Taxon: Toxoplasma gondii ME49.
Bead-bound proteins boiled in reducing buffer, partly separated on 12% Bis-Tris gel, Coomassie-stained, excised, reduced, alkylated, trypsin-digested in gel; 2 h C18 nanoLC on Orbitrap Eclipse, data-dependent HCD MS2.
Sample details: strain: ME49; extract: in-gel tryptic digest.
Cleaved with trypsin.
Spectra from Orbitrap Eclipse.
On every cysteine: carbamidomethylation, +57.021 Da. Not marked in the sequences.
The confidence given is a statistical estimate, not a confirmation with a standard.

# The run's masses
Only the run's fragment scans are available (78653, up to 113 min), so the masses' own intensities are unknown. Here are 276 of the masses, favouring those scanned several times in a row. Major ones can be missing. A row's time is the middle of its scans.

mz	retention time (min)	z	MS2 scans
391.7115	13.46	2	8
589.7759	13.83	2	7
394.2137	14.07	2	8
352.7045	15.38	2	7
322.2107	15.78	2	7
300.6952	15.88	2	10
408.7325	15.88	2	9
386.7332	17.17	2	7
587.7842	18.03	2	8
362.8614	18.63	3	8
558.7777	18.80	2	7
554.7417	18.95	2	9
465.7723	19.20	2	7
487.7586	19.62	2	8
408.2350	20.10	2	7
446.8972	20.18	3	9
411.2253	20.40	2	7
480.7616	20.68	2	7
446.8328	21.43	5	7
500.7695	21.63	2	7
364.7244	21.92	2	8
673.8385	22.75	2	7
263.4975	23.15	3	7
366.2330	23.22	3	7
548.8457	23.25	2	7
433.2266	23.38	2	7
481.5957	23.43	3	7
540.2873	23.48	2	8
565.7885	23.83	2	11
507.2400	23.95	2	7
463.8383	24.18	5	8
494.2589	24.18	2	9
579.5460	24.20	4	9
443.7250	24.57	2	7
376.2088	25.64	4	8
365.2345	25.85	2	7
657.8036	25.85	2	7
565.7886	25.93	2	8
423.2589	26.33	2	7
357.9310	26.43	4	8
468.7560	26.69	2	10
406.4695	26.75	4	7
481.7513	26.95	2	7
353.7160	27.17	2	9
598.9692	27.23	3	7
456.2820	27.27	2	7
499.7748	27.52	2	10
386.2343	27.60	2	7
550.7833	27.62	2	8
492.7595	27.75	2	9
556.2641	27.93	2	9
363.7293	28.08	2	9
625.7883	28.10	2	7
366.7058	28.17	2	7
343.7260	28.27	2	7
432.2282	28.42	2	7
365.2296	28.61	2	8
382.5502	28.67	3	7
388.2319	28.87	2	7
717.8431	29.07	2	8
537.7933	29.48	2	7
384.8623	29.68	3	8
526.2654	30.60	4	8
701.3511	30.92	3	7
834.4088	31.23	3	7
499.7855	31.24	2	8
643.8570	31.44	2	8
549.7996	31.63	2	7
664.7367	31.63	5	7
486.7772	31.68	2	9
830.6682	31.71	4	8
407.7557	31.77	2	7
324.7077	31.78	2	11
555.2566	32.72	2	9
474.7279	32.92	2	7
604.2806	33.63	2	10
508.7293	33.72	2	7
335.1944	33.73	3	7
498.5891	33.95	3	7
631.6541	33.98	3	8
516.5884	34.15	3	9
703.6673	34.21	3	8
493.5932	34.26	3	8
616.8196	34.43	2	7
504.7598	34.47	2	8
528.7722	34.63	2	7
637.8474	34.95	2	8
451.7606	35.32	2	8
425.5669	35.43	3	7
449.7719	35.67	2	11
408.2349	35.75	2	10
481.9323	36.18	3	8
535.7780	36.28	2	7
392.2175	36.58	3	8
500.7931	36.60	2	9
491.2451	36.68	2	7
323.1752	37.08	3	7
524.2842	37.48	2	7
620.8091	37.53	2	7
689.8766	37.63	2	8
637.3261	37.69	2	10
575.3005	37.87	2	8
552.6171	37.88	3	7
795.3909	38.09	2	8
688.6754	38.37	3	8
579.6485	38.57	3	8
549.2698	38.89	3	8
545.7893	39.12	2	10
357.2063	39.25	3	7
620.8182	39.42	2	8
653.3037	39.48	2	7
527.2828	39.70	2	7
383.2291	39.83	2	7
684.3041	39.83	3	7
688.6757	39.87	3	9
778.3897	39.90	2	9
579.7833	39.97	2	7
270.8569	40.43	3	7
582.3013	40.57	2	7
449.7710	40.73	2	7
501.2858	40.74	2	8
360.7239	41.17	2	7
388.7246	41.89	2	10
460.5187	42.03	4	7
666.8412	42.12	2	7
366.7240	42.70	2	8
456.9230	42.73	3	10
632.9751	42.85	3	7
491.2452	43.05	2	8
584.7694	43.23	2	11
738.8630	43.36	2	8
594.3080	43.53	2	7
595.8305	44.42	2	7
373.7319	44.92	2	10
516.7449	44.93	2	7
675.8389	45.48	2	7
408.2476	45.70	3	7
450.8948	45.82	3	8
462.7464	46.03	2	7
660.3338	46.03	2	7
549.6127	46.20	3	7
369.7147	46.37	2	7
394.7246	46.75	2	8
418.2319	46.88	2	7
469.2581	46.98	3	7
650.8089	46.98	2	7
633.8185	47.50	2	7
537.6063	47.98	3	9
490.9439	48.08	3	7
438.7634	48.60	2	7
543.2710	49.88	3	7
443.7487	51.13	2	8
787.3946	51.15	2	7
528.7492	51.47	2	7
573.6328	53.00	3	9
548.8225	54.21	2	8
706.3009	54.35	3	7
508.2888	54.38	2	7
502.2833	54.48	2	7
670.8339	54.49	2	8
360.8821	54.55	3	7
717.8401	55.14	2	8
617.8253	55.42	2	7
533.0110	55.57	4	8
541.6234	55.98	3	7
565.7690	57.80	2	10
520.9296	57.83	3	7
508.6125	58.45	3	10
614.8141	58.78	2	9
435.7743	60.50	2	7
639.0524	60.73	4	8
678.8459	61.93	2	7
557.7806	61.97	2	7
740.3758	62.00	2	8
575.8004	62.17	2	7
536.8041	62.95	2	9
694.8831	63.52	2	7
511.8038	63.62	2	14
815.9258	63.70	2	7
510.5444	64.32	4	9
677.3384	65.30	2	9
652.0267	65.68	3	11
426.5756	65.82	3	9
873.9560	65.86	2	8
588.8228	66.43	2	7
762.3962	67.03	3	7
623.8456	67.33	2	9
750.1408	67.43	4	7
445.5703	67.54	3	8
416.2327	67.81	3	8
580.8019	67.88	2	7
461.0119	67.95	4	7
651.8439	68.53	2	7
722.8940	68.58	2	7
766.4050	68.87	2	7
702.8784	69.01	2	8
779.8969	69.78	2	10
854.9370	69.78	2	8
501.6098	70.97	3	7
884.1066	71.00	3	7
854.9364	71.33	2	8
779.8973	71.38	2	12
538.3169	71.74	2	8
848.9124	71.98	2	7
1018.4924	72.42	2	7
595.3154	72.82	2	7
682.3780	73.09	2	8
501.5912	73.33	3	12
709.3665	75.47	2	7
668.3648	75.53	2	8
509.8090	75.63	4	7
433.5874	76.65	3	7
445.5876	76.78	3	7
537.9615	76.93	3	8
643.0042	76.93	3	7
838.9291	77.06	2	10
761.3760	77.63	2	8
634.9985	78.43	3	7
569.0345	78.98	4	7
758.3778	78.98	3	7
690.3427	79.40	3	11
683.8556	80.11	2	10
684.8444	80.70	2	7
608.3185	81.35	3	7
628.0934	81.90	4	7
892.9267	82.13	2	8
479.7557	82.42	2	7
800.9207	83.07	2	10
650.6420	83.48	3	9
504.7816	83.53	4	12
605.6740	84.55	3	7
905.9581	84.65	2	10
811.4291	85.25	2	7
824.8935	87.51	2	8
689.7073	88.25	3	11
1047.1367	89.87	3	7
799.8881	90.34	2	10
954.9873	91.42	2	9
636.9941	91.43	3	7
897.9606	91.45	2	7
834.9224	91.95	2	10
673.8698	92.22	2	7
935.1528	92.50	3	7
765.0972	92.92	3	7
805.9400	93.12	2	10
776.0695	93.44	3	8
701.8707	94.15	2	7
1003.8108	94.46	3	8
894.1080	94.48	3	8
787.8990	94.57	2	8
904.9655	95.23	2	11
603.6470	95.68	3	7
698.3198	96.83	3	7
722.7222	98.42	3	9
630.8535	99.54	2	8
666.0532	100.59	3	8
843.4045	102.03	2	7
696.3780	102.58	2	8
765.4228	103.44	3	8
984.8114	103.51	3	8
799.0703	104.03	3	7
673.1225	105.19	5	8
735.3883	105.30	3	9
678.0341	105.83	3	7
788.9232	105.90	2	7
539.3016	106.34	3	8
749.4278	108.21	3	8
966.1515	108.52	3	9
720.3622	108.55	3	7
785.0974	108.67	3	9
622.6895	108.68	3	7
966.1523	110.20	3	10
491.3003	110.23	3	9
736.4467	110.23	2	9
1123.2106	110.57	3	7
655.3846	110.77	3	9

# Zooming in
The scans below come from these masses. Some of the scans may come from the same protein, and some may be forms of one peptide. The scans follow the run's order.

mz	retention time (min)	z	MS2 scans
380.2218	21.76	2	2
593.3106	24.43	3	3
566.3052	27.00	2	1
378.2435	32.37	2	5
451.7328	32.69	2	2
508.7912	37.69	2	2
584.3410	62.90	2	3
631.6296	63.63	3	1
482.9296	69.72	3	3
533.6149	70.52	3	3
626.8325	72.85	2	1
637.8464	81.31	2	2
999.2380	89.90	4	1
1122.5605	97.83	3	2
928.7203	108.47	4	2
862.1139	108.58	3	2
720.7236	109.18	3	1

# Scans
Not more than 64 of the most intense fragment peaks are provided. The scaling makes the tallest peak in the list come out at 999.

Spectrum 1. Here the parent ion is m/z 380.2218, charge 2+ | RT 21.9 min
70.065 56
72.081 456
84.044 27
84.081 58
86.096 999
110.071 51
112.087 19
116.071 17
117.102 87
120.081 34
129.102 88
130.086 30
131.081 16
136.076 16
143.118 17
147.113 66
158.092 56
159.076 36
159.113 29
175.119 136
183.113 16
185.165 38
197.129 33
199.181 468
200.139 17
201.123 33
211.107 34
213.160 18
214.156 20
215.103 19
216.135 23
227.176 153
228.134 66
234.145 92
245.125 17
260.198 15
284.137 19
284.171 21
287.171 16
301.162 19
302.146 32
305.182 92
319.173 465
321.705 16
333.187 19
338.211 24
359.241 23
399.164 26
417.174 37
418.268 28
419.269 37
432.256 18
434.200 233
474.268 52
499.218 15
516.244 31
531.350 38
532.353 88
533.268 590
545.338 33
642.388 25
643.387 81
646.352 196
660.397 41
Peak identities: {"175.119": "y1 +R", "319.173": "y3 +GS", "434.200": "y4 +D", "533.268": "y5 +V", "646.352": "y6 +L", "227.176": "b2 +LL", "158.092": "y1-NH3", "245.125": "y2-NH3", "301.162": "y3-H2O", "302.146": "y3-NH3", "417.174": "y4-NH3", "516.244": "y5-NH3", "199.181": "a2", "185.165": "internal-LV-CO", "213.160": "internal-LV", "215.103": "internal-VD", "72.081": "immonium V", "86.096": "immonium L/I", "112.087": "immonium R-NH3"}
Assignment: LLVDGSR - 0.99

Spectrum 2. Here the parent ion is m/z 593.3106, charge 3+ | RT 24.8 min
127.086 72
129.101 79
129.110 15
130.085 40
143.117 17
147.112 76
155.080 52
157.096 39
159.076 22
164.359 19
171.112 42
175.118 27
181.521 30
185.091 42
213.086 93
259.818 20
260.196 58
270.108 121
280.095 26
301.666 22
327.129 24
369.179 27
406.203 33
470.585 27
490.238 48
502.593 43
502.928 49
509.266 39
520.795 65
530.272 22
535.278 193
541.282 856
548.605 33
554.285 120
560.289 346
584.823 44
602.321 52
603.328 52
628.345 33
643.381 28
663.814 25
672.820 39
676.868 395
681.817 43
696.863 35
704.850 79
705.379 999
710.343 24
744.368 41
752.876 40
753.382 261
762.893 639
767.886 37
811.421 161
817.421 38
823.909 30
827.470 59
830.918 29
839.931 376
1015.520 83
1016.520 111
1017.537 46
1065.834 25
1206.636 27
Peak identities: {"147.112": "y1 +K", "260.196": "y2 +L", "643.381": "y7", "827.470": "y9 +PS", "520.795": "y11^2 +GR", "584.823": "y12^2 +Q", "628.345": "y13^2 +S", "676.868": "y14^2 +P", "705.379": "y15^2 +G", "762.893": "y16^2 +D", "811.421": "y17^2 +P", "541.282": "y17^3", "839.931": "y18^2 +G", "560.289": "y18^3", "157.096": "b2 +VG", "369.179": "b4 +PD", "130.085": "y1-NH3", "696.863": "y15-NH3^2", "830.918": "y18-H2O^2", "129.101": "a2", "127.086": "internal-GP-CO", "155.080": "internal-GP", "159.076": "internal-SA", "185.091": "internal-PS", "213.086": "internal-PD", "270.108": "internal-GPD", "327.129": "internal-GPDG"}
Assignment: VGPDGPSQGRPSPAGSALK - 0.99

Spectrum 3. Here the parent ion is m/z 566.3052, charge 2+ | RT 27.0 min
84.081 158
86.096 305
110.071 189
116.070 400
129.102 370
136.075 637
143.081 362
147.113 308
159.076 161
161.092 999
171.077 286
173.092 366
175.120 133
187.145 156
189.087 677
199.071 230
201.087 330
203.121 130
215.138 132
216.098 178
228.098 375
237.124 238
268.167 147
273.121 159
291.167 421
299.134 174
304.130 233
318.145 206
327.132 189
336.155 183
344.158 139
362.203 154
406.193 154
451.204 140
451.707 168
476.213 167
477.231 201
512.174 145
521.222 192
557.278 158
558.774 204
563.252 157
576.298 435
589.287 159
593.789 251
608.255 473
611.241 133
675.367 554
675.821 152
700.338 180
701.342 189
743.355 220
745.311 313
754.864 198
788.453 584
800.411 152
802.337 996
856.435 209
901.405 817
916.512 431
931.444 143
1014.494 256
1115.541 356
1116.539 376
Peak identities: {"147.113": "y1 +K", "291.167": "y3 +SG", "362.203": "y4 +A", "477.231": "y5 +D", "576.298": "y6 +V", "675.367": "y7 +V", "788.453": "y8 +L", "916.512": "y10 +GA", "216.098": "b2 +TN", "273.121": "b3 +G", "344.158": "b4 +A", "129.102": "y1-H2O", "199.071": "b2-NH3", "327.132": "b4-NH3", "84.081": "immonium K-NH3", "86.096": "immonium L/I"}
Assignment: TNGALVVDASGK - 0.99
Apparently also in the isolation window: TSGTYATIVGHSDDGSK/3 at m/z 565.93, with b2 189.087, y4 406.193, y5 521.222, y6 608.255, y7 745.311, y8 802.337, y9 901.405, y11 1115.541

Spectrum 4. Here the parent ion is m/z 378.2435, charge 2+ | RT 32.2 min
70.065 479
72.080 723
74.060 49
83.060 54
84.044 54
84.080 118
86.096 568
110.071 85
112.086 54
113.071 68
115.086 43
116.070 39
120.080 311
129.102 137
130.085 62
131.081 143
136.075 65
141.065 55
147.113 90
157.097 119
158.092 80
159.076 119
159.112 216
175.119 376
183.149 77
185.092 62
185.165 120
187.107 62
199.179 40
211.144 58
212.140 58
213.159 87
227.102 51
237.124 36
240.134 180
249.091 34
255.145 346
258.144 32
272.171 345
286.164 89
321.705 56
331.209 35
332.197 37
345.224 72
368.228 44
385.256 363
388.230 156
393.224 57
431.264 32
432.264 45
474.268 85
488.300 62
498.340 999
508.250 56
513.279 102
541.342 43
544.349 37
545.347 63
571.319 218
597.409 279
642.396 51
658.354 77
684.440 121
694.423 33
Peak identities: {"175.119": "y1 +R", "272.171": "y2 +P", "385.256": "y3 +I", "498.340": "y4 +L", "597.409": "y5 +V", "684.440": "y6 +S", "159.076": "b2 +AS", "258.144": "b3 +V", "158.092": "y1-NH3", "255.145": "y2-NH3", "368.228": "y3-NH3", "141.065": "b2-H2O", "240.134": "b3-H2O", "131.081": "a2", "159.112": "internal-SV-CO", "183.149": "internal-IP-CO", "185.165": "internal-VL-CO", "187.107": "internal-SV", "211.144": "internal-IP", "213.159": "internal-VL", "70.065": "immonium P", "72.080": "immonium V", "86.096": "immonium L/I", "112.086": "immonium R-NH3"}
Assignment: ASVLIPR - 0.95

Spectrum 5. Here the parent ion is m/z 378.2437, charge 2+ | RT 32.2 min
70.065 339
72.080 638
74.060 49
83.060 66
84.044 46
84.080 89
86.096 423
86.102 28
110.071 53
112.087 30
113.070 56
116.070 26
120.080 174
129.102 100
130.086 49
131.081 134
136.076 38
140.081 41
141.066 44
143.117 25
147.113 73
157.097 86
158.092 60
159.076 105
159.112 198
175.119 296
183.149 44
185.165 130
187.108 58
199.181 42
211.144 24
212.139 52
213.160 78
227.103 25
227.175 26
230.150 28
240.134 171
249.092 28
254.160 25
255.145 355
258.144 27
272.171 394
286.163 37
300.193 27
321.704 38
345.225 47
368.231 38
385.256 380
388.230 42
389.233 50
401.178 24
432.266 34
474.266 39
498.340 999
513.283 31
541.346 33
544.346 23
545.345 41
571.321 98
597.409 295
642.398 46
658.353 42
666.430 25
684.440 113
The same precursor as scan 4 and at about the same time. The peaks in common include that scan's b2, b3, y1, y2, y3, y4, y5 and y6.
Peak identities: {"175.119": "y1 +R", "272.171": "y2 +P", "385.256": "y3 +I", "498.340": "y4 +L", "597.409": "y5 +V", "684.440": "y6 +S", "159.076": "b2 +AS", "258.144": "b3 +V", "158.092": "y1-NH3", "254.160": "y2-H2O", "255.145": "y2-NH3", "368.231": "y3-NH3", "666.430": "y6-H2O", "141.066": "b2-H2O", "240.134": "b3-H2O", "131.081": "a2", "230.150": "a3", "159.112": "internal-SV-CO", "183.149": "internal-IP-CO", "185.165": "internal-VL-CO", "187.108": "internal-SV", "199.181": "internal-LI-CO", "211.144": "internal-IP", "213.160": "internal-VL", "227.175": "internal-LI", "300.193": "internal-SVL", "70.065": "immonium P", "72.080": "immonium V", "86.096": "immonium L/I", "112.087": "immonium R-NH3"}
Assignment: ASVLIPR - 0.98

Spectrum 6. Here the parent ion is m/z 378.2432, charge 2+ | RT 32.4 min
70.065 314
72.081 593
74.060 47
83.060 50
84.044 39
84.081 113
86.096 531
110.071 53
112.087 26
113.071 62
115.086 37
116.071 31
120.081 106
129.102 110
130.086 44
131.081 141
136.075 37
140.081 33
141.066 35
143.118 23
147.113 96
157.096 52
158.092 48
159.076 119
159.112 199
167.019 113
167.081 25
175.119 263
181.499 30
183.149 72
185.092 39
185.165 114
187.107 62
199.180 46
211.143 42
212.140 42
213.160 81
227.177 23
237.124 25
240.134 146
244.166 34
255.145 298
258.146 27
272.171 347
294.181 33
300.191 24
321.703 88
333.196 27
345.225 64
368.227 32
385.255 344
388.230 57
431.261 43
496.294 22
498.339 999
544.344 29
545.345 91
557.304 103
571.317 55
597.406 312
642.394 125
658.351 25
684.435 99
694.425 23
The same precursor as scan 4 and at about the same time. The peaks in common include that scan's b2, b3, y1, y2, y3, y4, y5 and y6.
Peak identities: {"175.119": "y1 +R", "272.171": "y2 +P", "385.255": "y3 +I", "498.339": "y4 +L", "597.406": "y5 +V", "684.435": "y6 +S", "159.076": "b2 +AS", "258.146": "b3 +V", "158.092": "y1-NH3", "255.145": "y2-NH3", "368.227": "y3-NH3", "141.066": "b2-H2O", "240.134": "b3-H2O", "131.081": "a2", "159.112": "internal-SV-CO", "183.149": "internal-IP-CO", "185.165": "internal-VL-CO", "187.107": "internal-SV", "199.180": "internal-LI-CO", "211.143": "internal-IP", "213.160": "internal-VL", "227.177": "internal-LI", "300.191": "internal-SVL", "70.065": "immonium P", "72.081": "immonium V", "86.096": "immonium L/I", "112.087": "immonium R-NH3"}
Assignment: ASVLIPR - 0.95

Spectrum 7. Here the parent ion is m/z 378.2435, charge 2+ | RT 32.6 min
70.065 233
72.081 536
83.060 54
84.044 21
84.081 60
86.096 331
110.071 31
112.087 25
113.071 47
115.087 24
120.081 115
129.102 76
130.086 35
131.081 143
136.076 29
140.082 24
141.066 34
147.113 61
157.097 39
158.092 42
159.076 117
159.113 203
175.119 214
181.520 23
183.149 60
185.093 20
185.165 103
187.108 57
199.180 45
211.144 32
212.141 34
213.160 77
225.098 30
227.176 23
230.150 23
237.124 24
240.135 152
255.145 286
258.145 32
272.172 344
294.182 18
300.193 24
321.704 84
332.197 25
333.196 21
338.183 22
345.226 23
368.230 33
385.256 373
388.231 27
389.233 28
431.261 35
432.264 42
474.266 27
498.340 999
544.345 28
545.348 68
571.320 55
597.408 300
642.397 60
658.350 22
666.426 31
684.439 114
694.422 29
Same precursor as scan 4 and at about the same time. Recurring here: that scan's b2, b3, y1, y2, y3, y4, y5 and y6.
Peak identities: {"175.119": "y1 +R", "272.172": "y2 +P", "385.256": "y3 +I", "498.340": "y4 +L", "597.408": "y5 +V", "684.439": "y6 +S", "159.076": "b2 +AS", "258.145": "b3 +V", "158.092": "y1-NH3", "255.145": "y2-NH3", "368.230": "y3-NH3", "666.426": "y6-H2O", "141.066": "b2-H2O", "240.135": "b3-H2O", "131.081": "a2", "230.150": "a3", "159.113": "internal-SV-CO", "183.149": "internal-IP-CO", "185.165": "internal-VL-CO", "187.108": "internal-SV", "199.180": "internal-LI-CO", "211.144": "internal-IP", "213.160": "internal-VL", "227.176": "internal-LI", "300.193": "internal-SVL", "70.065": "immonium P", "72.081": "immonium V", "86.096": "immonium L/I", "112.087": "immonium R-NH3"}
Assignment: ASVLIPR - 0.98

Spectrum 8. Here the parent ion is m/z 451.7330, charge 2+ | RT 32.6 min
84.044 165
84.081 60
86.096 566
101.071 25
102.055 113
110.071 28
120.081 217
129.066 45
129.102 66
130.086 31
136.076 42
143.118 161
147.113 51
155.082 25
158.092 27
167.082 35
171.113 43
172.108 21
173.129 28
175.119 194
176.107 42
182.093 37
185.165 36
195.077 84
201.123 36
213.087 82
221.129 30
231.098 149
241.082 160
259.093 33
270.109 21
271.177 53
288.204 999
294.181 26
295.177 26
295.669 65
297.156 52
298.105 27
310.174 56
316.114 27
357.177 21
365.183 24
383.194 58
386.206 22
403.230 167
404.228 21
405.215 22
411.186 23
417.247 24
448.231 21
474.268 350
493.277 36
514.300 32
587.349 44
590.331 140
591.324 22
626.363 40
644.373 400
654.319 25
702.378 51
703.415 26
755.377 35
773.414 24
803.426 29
Peak identities: {"175.119": "y1 +R", "288.204": "y2 +I", "403.230": "y3 +D", "474.268": "y4 +A", "587.349": "y5 +L", "294.181": "y5^2", "644.373": "y6 +G", "773.414": "y7 +E", "259.093": "b2 +EE", "316.114": "b3 +G", "158.092": "y1-NH3", "271.177": "y2-NH3", "386.206": "y3-NH3", "626.363": "y6-H2O", "241.082": "b2-H2O", "298.105": "b3-H2O", "411.186": "b4-H2O", "102.055": "a1", "231.098": "a2", "143.118": "internal-GL-CO", "171.113": "internal-GL", "357.177": "internal-GLAD", "84.044": "immonium E-H2O", "86.096": "immonium L/I"}
Assignment: EEGLADIR - 0.99

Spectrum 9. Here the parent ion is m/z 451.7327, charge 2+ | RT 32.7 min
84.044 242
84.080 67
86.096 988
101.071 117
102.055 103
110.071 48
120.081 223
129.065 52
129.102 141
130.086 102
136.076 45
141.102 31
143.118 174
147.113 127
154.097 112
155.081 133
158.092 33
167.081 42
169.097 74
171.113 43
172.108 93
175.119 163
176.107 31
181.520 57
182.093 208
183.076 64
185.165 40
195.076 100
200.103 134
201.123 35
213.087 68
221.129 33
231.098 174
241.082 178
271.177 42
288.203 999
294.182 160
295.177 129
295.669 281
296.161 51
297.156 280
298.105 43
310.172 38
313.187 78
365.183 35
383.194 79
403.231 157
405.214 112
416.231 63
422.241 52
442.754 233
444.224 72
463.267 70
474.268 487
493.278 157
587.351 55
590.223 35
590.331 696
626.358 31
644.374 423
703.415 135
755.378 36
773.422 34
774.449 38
The same precursor as scan 8 and at about the same time. The peaks in common include that scan's y1, y2, y3, y4, y5, y5^2, y6 and y7.
Peak identities: {"175.119": "y1 +R", "288.203": "y2 +I", "403.231": "y3 +D", "474.268": "y4 +A", "587.351": "y5 +L", "294.182": "y5^2", "644.374": "y6 +G", "773.422": "y7 +E", "158.092": "y1-NH3", "271.177": "y2-NH3", "626.358": "y6-H2O", "241.082": "b2-H2O", "298.105": "b3-H2O", "102.055": "a1", "231.098": "a2", "143.118": "internal-GL-CO", "171.113": "internal-GL", "84.044": "immonium E-H2O", "86.096": "immonium L/I"}
Assignment: EEGLADIR - 0.99
Apparently also in the isolation window: QALPAQFK/2 at m/z 451.76, with y1 147.113, b2 200.103, b3 313.187, y3 422.241, y4 493.278, y5 590.331, y6 703.415, y7 774.449

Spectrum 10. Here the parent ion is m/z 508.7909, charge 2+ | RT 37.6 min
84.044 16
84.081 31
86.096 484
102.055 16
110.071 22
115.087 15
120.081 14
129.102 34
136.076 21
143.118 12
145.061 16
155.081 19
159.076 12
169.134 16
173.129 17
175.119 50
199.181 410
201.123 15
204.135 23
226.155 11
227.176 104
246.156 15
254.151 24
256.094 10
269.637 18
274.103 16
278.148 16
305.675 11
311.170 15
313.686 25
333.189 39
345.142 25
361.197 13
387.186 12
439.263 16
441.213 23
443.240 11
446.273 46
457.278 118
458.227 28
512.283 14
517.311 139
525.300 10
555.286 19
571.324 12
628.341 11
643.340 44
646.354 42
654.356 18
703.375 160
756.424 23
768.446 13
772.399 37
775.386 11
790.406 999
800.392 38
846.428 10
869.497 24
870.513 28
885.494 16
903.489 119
Peak identities: {"175.119": "y1 +R", "246.156": "y2 +A", "333.189": "y3 +S", "446.273": "y4 +L", "517.311": "y5 +A", "646.354": "y6 +E", "703.375": "y7 +G", "790.406": "y8 +S", "903.489": "y9 +L", "227.176": "b2 +LL", "628.341": "y6-H2O", "772.399": "y8-H2O", "443.240": "y9-H2O^2", "199.181": "a2", "145.061": "internal-SG", "159.076": "internal-SA", "173.129": "internal-LS-CO", "201.123": "internal-LS", "256.094": "internal-SGE-H2O", "274.103": "internal-SGE", "345.142": "internal-SGEA", "387.186": "internal-LSGE", "84.044": "immonium E-H2O", "86.096": "immonium L/I", "102.055": "immonium E"}
Assignment: LLSGEALSAR - 0.99
Apparently also in the isolation window: TKNNPVLIGEPGVGK/3 at m/z 508.29, with y2 204.135, y5 457.278, b5 555.286, y7 643.340, b6 654.356, y8 756.424

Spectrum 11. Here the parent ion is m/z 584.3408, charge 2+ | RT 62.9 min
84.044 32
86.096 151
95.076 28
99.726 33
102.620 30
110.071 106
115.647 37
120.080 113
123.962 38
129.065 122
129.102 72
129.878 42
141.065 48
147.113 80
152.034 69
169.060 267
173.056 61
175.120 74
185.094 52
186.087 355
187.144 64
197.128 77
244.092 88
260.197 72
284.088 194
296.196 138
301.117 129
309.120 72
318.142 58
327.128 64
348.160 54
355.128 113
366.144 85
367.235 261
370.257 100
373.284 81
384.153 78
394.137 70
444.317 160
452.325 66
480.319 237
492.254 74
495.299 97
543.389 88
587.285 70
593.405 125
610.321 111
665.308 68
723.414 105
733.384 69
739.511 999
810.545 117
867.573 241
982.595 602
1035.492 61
Peak identities: {"147.113": "y1 +K", "260.197": "y2 +L", "373.284": "y3 +I", "444.317": "y4 +A", "543.389": "y5 +V", "739.511": "y7 +PV", "370.257": "y7^2", "810.545": "y8 +A", "867.573": "y9 +G", "982.595": "y10 +D", "186.087": "b2 +GQ", "301.117": "b3 +D", "129.102": "y1-H2O", "169.060": "b2-NH3", "284.088": "b3-NH3", "129.065": "internal-GA", "173.056": "internal-DG", "197.128": "internal-PV", "244.092": "internal-QD", "296.196": "internal-PVV", "367.235": "internal-APVV", "480.319": "internal-PVVAI", "593.405": "internal-PVVAIL", "84.044": "immonium Q-NH3", "86.096": "immonium L/I"}
Assignment: GQDGAPVVAILK - 0.99

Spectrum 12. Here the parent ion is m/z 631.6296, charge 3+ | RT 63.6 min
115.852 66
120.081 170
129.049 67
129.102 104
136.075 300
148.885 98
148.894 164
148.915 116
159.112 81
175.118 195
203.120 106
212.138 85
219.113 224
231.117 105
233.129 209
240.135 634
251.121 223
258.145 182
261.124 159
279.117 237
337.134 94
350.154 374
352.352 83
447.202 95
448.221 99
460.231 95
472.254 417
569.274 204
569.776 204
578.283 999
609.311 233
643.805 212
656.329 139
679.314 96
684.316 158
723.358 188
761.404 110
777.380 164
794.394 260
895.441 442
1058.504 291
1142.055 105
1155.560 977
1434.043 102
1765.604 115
Peak identities: {"175.118": "y1 +R", "472.254": "y4 +PAE", "609.311": "y5 +H", "723.358": "y6 +N", "794.394": "y7 +A", "895.441": "y8 +T", "448.221": "y8^2", "1058.504": "y9 +Y", "1155.560": "y10 +P", "578.283": "y10^2", "643.805": "y11^2 +M", "679.314": "y12^2 +A", "258.145": "b3 +GTV", "569.274": "y10-H2O^2", "569.776": "y10-NH3^2", "240.135": "b3-H2O", "203.120": "internal-VM-CO", "219.113": "internal-FA", "231.117": "internal-VM", "233.129": "internal-PY-CO", "251.121": "internal-MF-CO", "261.124": "internal-PY", "279.117": "internal-MF", "350.154": "internal-MFA", "684.316": "internal-PYTANH", "120.081": "immonium F", "136.075": "immonium Y"}
Assignment: GTVMFAMPYTANHPAER - 0.99

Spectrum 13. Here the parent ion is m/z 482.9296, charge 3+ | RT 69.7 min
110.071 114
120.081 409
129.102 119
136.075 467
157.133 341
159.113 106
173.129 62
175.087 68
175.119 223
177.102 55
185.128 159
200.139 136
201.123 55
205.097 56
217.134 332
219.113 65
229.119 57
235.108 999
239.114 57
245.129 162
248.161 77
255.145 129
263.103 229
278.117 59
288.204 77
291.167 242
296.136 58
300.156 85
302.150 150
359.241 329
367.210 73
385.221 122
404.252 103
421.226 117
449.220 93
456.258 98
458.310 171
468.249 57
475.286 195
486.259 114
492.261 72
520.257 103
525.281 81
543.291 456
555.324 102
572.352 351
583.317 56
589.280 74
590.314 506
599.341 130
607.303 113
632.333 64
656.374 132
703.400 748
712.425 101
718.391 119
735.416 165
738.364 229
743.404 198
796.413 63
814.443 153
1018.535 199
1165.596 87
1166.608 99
Peak identities: {"248.161": "y2 +TK", "385.221": "y3 +H", "456.258": "y4 +A", "543.291": "y5 +S", "656.374": "y6 +L", "743.404": "y7 +S", "814.443": "y8 +A", "1018.535": "y10 +GF", "1165.596": "y11 +F", "185.128": "b2 +LA", "129.102": "y1-H2O", "367.210": "y3-H2O", "525.281": "y5-H2O", "157.133": "a2", "296.136": "internal-SAH", "302.150": "internal-PFG", "449.220": "internal-PFGF", "520.257": "internal-PFGFA", "110.071": "immonium H", "120.081": "immonium F", "1166.608": "y11+i"}
Assignment: LAPFGFASLSAHTK - 0.99
Apparently also in the isolation window: DFLDAIGSK/2 at m/z 483.25, with b2 263.103, y3 291.167, y4 404.252, y5 475.286, y6 590.314, y7 703.400

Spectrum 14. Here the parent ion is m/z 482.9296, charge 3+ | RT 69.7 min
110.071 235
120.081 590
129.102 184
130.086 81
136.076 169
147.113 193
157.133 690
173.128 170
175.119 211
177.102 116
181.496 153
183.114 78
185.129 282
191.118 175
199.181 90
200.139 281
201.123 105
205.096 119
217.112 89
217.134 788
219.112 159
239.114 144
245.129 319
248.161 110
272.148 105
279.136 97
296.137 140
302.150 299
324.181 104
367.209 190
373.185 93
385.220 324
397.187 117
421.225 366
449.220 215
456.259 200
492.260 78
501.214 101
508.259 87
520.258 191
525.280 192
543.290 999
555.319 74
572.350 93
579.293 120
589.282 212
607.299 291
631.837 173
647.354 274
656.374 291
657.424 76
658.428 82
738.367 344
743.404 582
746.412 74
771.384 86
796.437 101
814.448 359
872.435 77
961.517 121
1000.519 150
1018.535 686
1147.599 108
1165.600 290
Same precursor as scan 13 and at about the same time. The peaks in common include that scan's y3, y4, y5, y6, y7, y8, y10 and y11.
Peak identities: {"147.113": "y1 +K", "248.161": "y2 +T", "385.220": "y3 +H", "456.259": "y4 +A", "543.290": "y5 +S", "272.148": "y5^2", "656.374": "y6 +L", "743.404": "y7 +S", "814.448": "y8 +A", "961.517": "y9 +F", "1018.535": "y10 +G", "1165.600": "y11 +F", "631.837": "y12^2 +P", "185.129": "b2 +LA", "129.102": "y1-H2O", "130.086": "y1-NH3", "367.209": "y3-H2O", "525.280": "y5-H2O", "796.437": "y8-H2O", "1000.519": "y10-H2O", "1147.599": "y11-H2O", "157.133": "a2", "173.128": "internal-SL-CO", "177.102": "internal-FG-CO", "183.114": "internal-SL-H2O", "191.118": "internal-FA-CO", "201.123": "internal-SL", "205.096": "internal-FG", "217.134": "internal-PF-CO", "219.112": "internal-FA", "239.114": "internal-HT", "245.129": "internal-PF", "296.137": "internal-SAH", "302.150": "internal-PFG", "373.185": "internal-APFG", "397.187": "internal-SAHT", "449.220": "internal-PFGF", "520.258": "internal-PFGFA", "110.071": "immonium H", "120.081": "immonium F"}
Assignment: LAPFGFASLSAHTK - 0.99

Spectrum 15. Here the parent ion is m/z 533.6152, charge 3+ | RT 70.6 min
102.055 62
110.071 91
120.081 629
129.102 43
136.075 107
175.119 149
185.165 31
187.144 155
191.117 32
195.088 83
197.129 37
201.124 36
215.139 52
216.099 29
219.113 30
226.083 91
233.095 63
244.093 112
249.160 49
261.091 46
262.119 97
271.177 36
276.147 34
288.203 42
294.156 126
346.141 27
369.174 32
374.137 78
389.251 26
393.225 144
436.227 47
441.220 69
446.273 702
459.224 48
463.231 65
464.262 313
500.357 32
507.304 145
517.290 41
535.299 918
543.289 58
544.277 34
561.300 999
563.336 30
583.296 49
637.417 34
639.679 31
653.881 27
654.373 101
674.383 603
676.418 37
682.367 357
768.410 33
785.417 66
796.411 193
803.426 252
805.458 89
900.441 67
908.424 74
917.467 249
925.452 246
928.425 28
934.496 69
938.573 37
Peak identities: {"175.119": "y1 +R", "288.203": "y2 +L", "389.251": "y3 +T", "446.273": "y4 +G", "561.300": "y5 +D", "674.383": "y6 +L", "803.426": "y7 +E", "917.467": "y8 +N", "195.088": "b2 +HG", "294.156": "b3 +V", "393.225": "b4 +V", "464.262": "b5 +A", "535.299": "b6 +A", "682.367": "b7 +F", "796.411": "b8 +N", "925.452": "b9 +E", "463.231": "b9^2", "271.177": "y2-NH3", "543.289": "y5-H2O", "544.277": "y5-NH3", "785.417": "y7-H2O", "900.441": "y8-NH3", "276.147": "b3-H2O", "517.290": "b6-H2O", "908.424": "b9-NH3", "507.304": "a6", "654.373": "a7", "187.144": "internal-TL-CO", "191.117": "internal-AF-CO", "197.129": "internal-TL-H2O", "215.139": "internal-TL", "216.099": "internal-NE-CO", "219.113": "internal-AF", "226.083": "internal-NE-H2O", "244.093": "internal-NE", "262.119": "internal-FN", "102.055": "immonium E", "110.071": "immonium H", "120.081": "immonium F"}
Assignment: HGVVAAFNELDGTLR - 0.99

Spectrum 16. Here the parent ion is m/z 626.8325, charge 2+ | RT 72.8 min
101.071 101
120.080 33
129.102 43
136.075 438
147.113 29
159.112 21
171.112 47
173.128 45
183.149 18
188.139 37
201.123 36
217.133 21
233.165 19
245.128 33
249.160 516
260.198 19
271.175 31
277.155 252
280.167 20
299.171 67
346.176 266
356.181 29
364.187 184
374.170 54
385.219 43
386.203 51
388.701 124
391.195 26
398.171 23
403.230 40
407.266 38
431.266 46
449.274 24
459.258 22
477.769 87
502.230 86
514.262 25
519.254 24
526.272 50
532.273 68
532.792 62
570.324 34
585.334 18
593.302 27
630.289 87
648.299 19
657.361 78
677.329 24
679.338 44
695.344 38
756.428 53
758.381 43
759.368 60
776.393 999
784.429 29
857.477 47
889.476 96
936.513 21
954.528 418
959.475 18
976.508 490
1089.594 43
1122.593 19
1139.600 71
Peak identities: {"147.113": "y1 +K", "403.230": "y3 +QQ", "532.273": "y4 +E", "679.338": "y5 +F", "776.393": "y6 +P", "388.701": "y6^2", "889.476": "y7 +L", "976.508": "y8 +S", "1089.594": "y9 +L", "277.155": "b2 +YL", "364.187": "b3 +S", "129.102": "y1-H2O", "385.219": "y3-H2O", "386.203": "y3-NH3", "514.262": "y4-H2O", "758.381": "y6-H2O", "759.368": "y6-NH3", "959.475": "y8-NH3", "346.176": "b3-H2O", "459.258": "b4-H2O", "249.160": "a2", "173.128": "internal-LS-CO", "201.123": "internal-LS", "217.133": "internal-PF-CO", "245.128": "internal-PF", "374.170": "internal-PFE", "502.230": "internal-PFEQ", "630.289": "internal-PFEQQ", "101.071": "immonium Q", "120.080": "immonium F", "136.075": "immonium Y"}
Assignment: YLSLPFEQQK - 0.99

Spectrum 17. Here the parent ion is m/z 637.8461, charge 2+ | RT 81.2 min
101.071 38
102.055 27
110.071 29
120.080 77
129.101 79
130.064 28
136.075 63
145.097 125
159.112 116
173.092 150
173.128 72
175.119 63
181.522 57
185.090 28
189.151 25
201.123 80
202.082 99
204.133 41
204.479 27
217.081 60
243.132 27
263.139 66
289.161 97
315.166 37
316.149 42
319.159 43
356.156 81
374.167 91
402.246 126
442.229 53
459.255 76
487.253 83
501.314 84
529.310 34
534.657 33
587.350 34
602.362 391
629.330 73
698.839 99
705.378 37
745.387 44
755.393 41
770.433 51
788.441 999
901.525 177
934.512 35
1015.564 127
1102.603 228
Peak identities: {"175.119": "y1 +R", "289.161": "y3 +GG", "402.246": "y4 +L", "501.314": "y5 +V", "602.362": "y6 +T", "788.441": "y7 +W", "901.525": "y8 +I", "1015.564": "y9 +N", "1102.603": "y10 +S", "173.092": "b2 +TA", "374.167": "b4 +SN", "487.253": "b5 +I", "770.433": "y7-H2O", "356.156": "b4-H2O", "145.097": "a2", "459.255": "a5", "629.330": "parent-NH3^2", "173.128": "internal-TV-CO", "201.123": "internal-TV", "202.082": "internal-SN", "315.166": "internal-SNI"}
Assignment: TASNIWTVLGGR - 0.99

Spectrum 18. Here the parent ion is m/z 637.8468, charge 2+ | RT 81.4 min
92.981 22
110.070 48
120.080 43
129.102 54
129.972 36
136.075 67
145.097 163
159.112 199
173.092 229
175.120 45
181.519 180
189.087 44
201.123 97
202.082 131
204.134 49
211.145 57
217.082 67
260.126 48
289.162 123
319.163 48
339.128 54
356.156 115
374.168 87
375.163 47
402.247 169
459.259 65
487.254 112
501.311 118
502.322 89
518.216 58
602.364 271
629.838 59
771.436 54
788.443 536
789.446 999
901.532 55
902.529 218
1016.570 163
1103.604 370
Same precursor as scan 17 and at about the same time. Recurring here: scan 17's b5, y1, y3, y4, y5, y6, y7 and y8.
Peak identities: {"175.120": "y1 +R", "289.162": "y3 +GG", "402.247": "y4 +L", "501.311": "y5 +V", "602.364": "y6 +T", "788.443": "y7 +W", "901.532": "y8 +I", "173.092": "b2 +TA", "260.126": "b3 +S", "374.168": "b4 +N", "487.254": "b5 +I", "356.156": "b4-H2O", "145.097": "a2", "459.259": "a5"}
Assignment: TASNIWTVLGGR - 0.99

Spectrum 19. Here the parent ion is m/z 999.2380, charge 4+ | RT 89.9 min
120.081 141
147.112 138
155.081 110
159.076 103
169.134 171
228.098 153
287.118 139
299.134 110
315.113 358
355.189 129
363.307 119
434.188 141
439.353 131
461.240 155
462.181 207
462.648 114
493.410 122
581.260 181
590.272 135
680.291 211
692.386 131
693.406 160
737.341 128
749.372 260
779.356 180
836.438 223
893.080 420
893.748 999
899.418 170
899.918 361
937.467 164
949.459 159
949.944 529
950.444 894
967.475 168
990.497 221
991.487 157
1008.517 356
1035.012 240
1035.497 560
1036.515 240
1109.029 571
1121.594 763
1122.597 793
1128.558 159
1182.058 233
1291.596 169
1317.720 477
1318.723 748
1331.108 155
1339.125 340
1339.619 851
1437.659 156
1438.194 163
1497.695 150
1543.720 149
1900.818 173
Peak identities: {"147.112": "y1 +K", "461.240": "y5", "590.272": "y6 +E", "899.418": "y17^2", "949.944": "y18^2 +T", "1035.012": "y20^2 +AV", "1182.058": "y22^2 +FF", "1339.125": "y25^2 +PGC", "893.080": "y25^3", "159.076": "b2 +SA", "836.438": "b9", "937.467": "b10 +T", "1008.517": "b11 +A", "1121.594": "b12 +L", "1317.720": "b14 +PV", "228.098": "b3-H2O", "299.134": "b4-H2O", "990.497": "b11-H2O", "315.113": "internal-PGC", "462.181": "internal-PGCF", "680.291": "internal-PGCFFA", "120.081": "immonium F", "899.918": "y17^2+i", "950.444": "y18^2+i", "1122.597": "b12+i", "1318.723": "b14+i", "1339.619": "y25^2+i"}
Assignment: SASAPSVHVTALPVPGCFFAVTGEDSQTTIYRGEGAGEK - 0.90

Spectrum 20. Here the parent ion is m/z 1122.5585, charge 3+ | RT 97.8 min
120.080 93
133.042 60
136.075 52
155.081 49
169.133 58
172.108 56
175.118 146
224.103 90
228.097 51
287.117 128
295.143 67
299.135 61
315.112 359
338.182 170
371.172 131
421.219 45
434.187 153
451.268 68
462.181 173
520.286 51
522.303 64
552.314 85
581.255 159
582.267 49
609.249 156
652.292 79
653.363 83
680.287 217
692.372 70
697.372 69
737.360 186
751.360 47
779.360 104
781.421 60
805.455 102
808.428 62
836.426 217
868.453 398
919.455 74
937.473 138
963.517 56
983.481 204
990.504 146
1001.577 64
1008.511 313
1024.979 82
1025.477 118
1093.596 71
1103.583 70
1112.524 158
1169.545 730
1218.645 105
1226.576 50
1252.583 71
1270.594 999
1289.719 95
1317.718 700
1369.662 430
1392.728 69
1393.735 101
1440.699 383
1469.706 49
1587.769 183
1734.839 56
Relative to scan 19, this peptide measures about 628.27 Da lighter. Shared peaks include that scan's b9, b10, b11 and b14. Shifted by that mass, divided by the ion's charge: scan 19's y25^2 to 1024.979 (y18^2 here).
Peak identities: {"175.118": "y1 +R", "338.182": "y2 +Y", "451.268": "y3 +I", "552.314": "y4 +T", "653.363": "y5 +T", "781.421": "y6 +Q", "868.453": "y7 +S", "983.481": "y8 +D", "1112.524": "y9 +E", "1169.545": "y10 +G", "1270.594": "y11 +T", "1369.662": "y12 +V", "1440.699": "y13 +A", "1587.769": "y14 +F", "1734.839": "y15 +F", "1024.979": "y18^2 +PGC", "737.360": "b8", "836.426": "b9 +V", "937.473": "b10 +T", "1008.511": "b11 +A", "1218.645": "b13 +LP", "1317.718": "b14 +V", "1252.583": "y11-H2O", "228.097": "b3-H2O", "299.135": "b4-H2O", "990.504": "b11-H2O", "1103.583": "b12-H2O", "808.428": "a9", "1289.719": "a14", "155.081": "internal-PG", "295.143": "internal-FF", "315.112": "internal-PGC", "421.219": "internal-PSVH", "462.181": "internal-PGCF", "520.286": "internal-PSVHV", "609.249": "internal-PGCFF", "680.287": "internal-PGCFFA", "120.080": "immonium F", "133.042": "immonium C(cam)", "136.075": "immonium Y", "1025.477": "y18^2+i"}
Assignment: SASAPSVHVTALPVPGCFFAVTGEDSQTTIYR - 0.99

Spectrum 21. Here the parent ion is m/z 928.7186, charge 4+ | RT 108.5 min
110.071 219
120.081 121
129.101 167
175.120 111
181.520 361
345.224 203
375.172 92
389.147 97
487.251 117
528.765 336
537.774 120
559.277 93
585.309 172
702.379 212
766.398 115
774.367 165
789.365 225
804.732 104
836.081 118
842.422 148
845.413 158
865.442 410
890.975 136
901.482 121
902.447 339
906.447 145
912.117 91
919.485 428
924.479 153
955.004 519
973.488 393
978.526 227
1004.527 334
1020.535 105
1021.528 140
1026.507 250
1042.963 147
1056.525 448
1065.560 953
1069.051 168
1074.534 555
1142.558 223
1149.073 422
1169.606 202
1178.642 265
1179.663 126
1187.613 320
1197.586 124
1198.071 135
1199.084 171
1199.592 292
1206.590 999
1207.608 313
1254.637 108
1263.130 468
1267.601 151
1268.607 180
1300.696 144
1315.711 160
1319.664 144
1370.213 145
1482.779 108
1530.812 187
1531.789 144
Peak identities: {"175.120": "y1 +R", "345.224": "y3 +VA", "702.379": "y6 +ELD", "865.442": "y7 +Y", "978.526": "y8 +L", "1065.560": "y9 +S", "1178.642": "y10 +L", "1315.711": "y11 +H", "1530.812": "y13 +SQ", "890.975": "y15^2 +HL", "919.485": "y16^2 +G", "955.004": "y17^2 +A", "1004.527": "y18^2 +V", "1069.051": "y19^2 +E", "1149.073": "y20^2 +C", "1206.590": "y21^2 +D", "804.732": "y21^3", "1263.130": "y22^2 +I", "842.422": "y22^3", "1319.664": "y23^2 +L", "1370.213": "y24^2 +T", "559.277": "b5", "789.365": "b7 +TE", "902.447": "b8 +L", "973.488": "b9 +A", "487.251": "b9^2", "1074.534": "b10 +T", "537.774": "b10^2", "1187.613": "b11 +L", "1300.696": "b12 +I", "1199.084": "b22^2", "1267.601": "b23^2 +H", "845.413": "b23^3", "912.117": "b25^3 +LS", "1197.586": "y21-H2O^2", "1198.071": "y21-NH3^2", "1056.525": "b10-H2O", "528.765": "b10-H2O^2", "1169.606": "b11-H2O", "585.309": "b11-H2O^2", "389.147": "internal-IDC", "110.071": "immonium H", "1199.592": "b22^2+i"}
Assignment: KAETETELATLIDCEVAGHLSQHLSLYELDVAR - 0.99

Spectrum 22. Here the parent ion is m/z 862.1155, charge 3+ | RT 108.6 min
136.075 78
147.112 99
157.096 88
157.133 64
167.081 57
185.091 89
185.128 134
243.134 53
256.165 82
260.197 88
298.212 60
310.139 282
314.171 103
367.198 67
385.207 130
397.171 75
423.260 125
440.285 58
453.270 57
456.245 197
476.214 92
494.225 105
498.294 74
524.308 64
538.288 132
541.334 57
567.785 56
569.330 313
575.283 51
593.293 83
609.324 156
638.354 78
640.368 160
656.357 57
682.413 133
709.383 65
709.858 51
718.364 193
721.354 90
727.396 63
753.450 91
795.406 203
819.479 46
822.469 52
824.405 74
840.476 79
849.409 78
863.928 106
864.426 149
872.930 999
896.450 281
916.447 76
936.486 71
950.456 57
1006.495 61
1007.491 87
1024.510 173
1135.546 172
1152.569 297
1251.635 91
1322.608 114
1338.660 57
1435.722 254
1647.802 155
Peak identities: {"147.112": "y1 +K", "260.197": "y2 +L", "423.260": "y3 +Y", "538.288": "y4 +D", "609.324": "y5 +A", "795.406": "y6 +W", "896.450": "y7 +T", "1024.510": "y8 +Q", "1152.569": "y9 +Q", "1251.635": "y10 +V", "1338.660": "y11 +S", "1435.722": "y12 +P", "718.364": "y12^2", "1647.802": "y14 +PD", "824.405": "y14^2", "872.930": "y15^2 +P", "916.447": "y16^2 +S", "185.128": "b2 +LA", "298.212": "b3 +L", "498.294": "b5 +EA", "569.330": "b6 +A", "682.413": "b7 +L", "753.450": "b8 +A", "840.476": "b9 +S", "1006.495": "y8-H2O", "1007.491": "y8-NH3", "1135.546": "y9-NH3", "567.785": "y9-H2O^2", "863.928": "y15-H2O^2", "822.469": "b9-H2O", "157.133": "a2", "541.334": "a6", "157.096": "internal-SP-CO", "167.081": "internal-SP-H2O", "185.091": "internal-SP", "243.134": "internal-LE", "256.165": "internal-AAL", "310.139": "internal-PPD", "314.171": "internal-ALE", "385.207": "internal-ALEA", "397.171": "internal-SPPD", "494.225": "internal-PPDPS", "593.293": "internal-PPDPSV", "136.075": "immonium Y", "864.426": "y15-H2O^2+i"}
Assignment: LALEAALASPPDPSVQQTWADYLK - 0.99

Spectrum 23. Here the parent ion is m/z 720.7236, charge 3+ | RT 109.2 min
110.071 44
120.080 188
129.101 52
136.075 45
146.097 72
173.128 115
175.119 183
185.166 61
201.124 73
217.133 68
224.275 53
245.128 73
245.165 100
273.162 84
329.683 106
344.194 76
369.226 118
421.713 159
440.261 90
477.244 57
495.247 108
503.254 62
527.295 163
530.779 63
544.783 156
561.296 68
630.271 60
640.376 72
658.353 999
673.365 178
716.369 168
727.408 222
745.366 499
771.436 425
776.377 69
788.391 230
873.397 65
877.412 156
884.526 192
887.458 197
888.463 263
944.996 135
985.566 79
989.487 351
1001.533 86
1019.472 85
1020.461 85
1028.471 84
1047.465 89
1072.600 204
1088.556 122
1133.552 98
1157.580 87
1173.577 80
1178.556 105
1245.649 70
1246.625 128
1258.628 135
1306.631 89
Peak identities: {"175.119": "y1 +R", "561.296": "y5", "658.353": "y6 +P", "329.683": "y6^2", "771.436": "y7 +L", "884.526": "y8 +L", "985.566": "y9 +T", "1072.600": "y10 +S", "745.366": "b6", "421.713": "b7^2 +P", "989.487": "b8 +F", "495.247": "b8^2", "1088.556": "b9 +V", "544.783": "b9^2", "1157.580": "b10-H2O", "1258.628": "b11-H2O", "173.128": "internal-SL-CO", "201.124": "internal-SL", "217.133": "internal-PF-CO", "245.128": "internal-PF", "120.080": "immonium F"}
Assignment: RDWSSLPFVSTLLPSGLER - 0.99

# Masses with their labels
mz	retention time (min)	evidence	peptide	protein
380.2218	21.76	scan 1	LLVDGSR	ER membrane protein complex subunit 1 (S8F8Q7)
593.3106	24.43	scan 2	VGPDGPSQGRPSPAGSALK	ER membrane protein complex subunit 1 (S8F8Q7)
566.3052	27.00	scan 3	TNGALVVDASGK	ER membrane protein complex subunit 1 (S8F8Q7)
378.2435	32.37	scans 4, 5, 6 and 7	ASVLIPR	ER membrane protein complex subunit 1 (S8F8Q7)
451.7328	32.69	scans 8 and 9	EEGLADIR	ER membrane protein complex subunit 1 (S8F8Q7)
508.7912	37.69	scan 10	LLSGEALSAR	ER membrane protein complex subunit 1 (S8F8Q7)
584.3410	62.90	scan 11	GQDGAPVVAILK	ER membrane protein complex subunit 1 (S8F8Q7)
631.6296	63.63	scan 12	GTVMFAMPYTANHPAER	ER membrane protein complex subunit 1 (S8F8Q7)
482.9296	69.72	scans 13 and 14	LAPFGFASLSAHTK	ER membrane protein complex subunit 1 (S8F8Q7)
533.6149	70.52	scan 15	HGVVAAFNELDGTLR	ER membrane protein complex subunit 1 (S8F8Q7)
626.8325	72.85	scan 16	YLSLPFEQQK	ER membrane protein complex subunit 1 (S8F8Q7)
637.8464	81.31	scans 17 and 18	TASNIWTVLGGR	ER membrane protein complex subunit 1 (S8F8Q7)
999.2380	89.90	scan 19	SASAPSVHVTALPVPGCFFAVTGEDSQTTIYRGEGAGEK	ER membrane protein complex subunit 1 (S8F8Q7)
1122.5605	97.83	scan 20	SASAPSVHVTALPVPGCFFAVTGEDSQTTIYR	ER membrane protein complex subunit 1 (S8F8Q7)
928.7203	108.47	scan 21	KAETETELATLIDCEVAGHLSQHLSLYELDVAR	ER membrane protein complex subunit 1 (S8F8Q7)
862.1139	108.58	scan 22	LALEAALASPPDPSVQQTWADYLK	ER membrane protein complex subunit 1 (S8F8Q7)
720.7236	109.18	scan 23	RDWSSLPFVSTLLPSGLER	ER membrane protein complex subunit 1 (S8F8Q7)

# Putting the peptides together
- Scans 1, 2, 3, 4, 5, 6, 7, 8, 9, 10, 11, 12, 13, 14, 15, 16, 17, 18, 19, 20, 21, 22 and 23: 17 peptides of ER membrane protein complex subunit 1 (TGME49_205740, S8F8Q7). These scans cover residues 101-115, 190-201, 350-388, 407-425, 460-469, 502-511, 535-602, 659-672, 793-811 and 897-948 of its 1306 residues.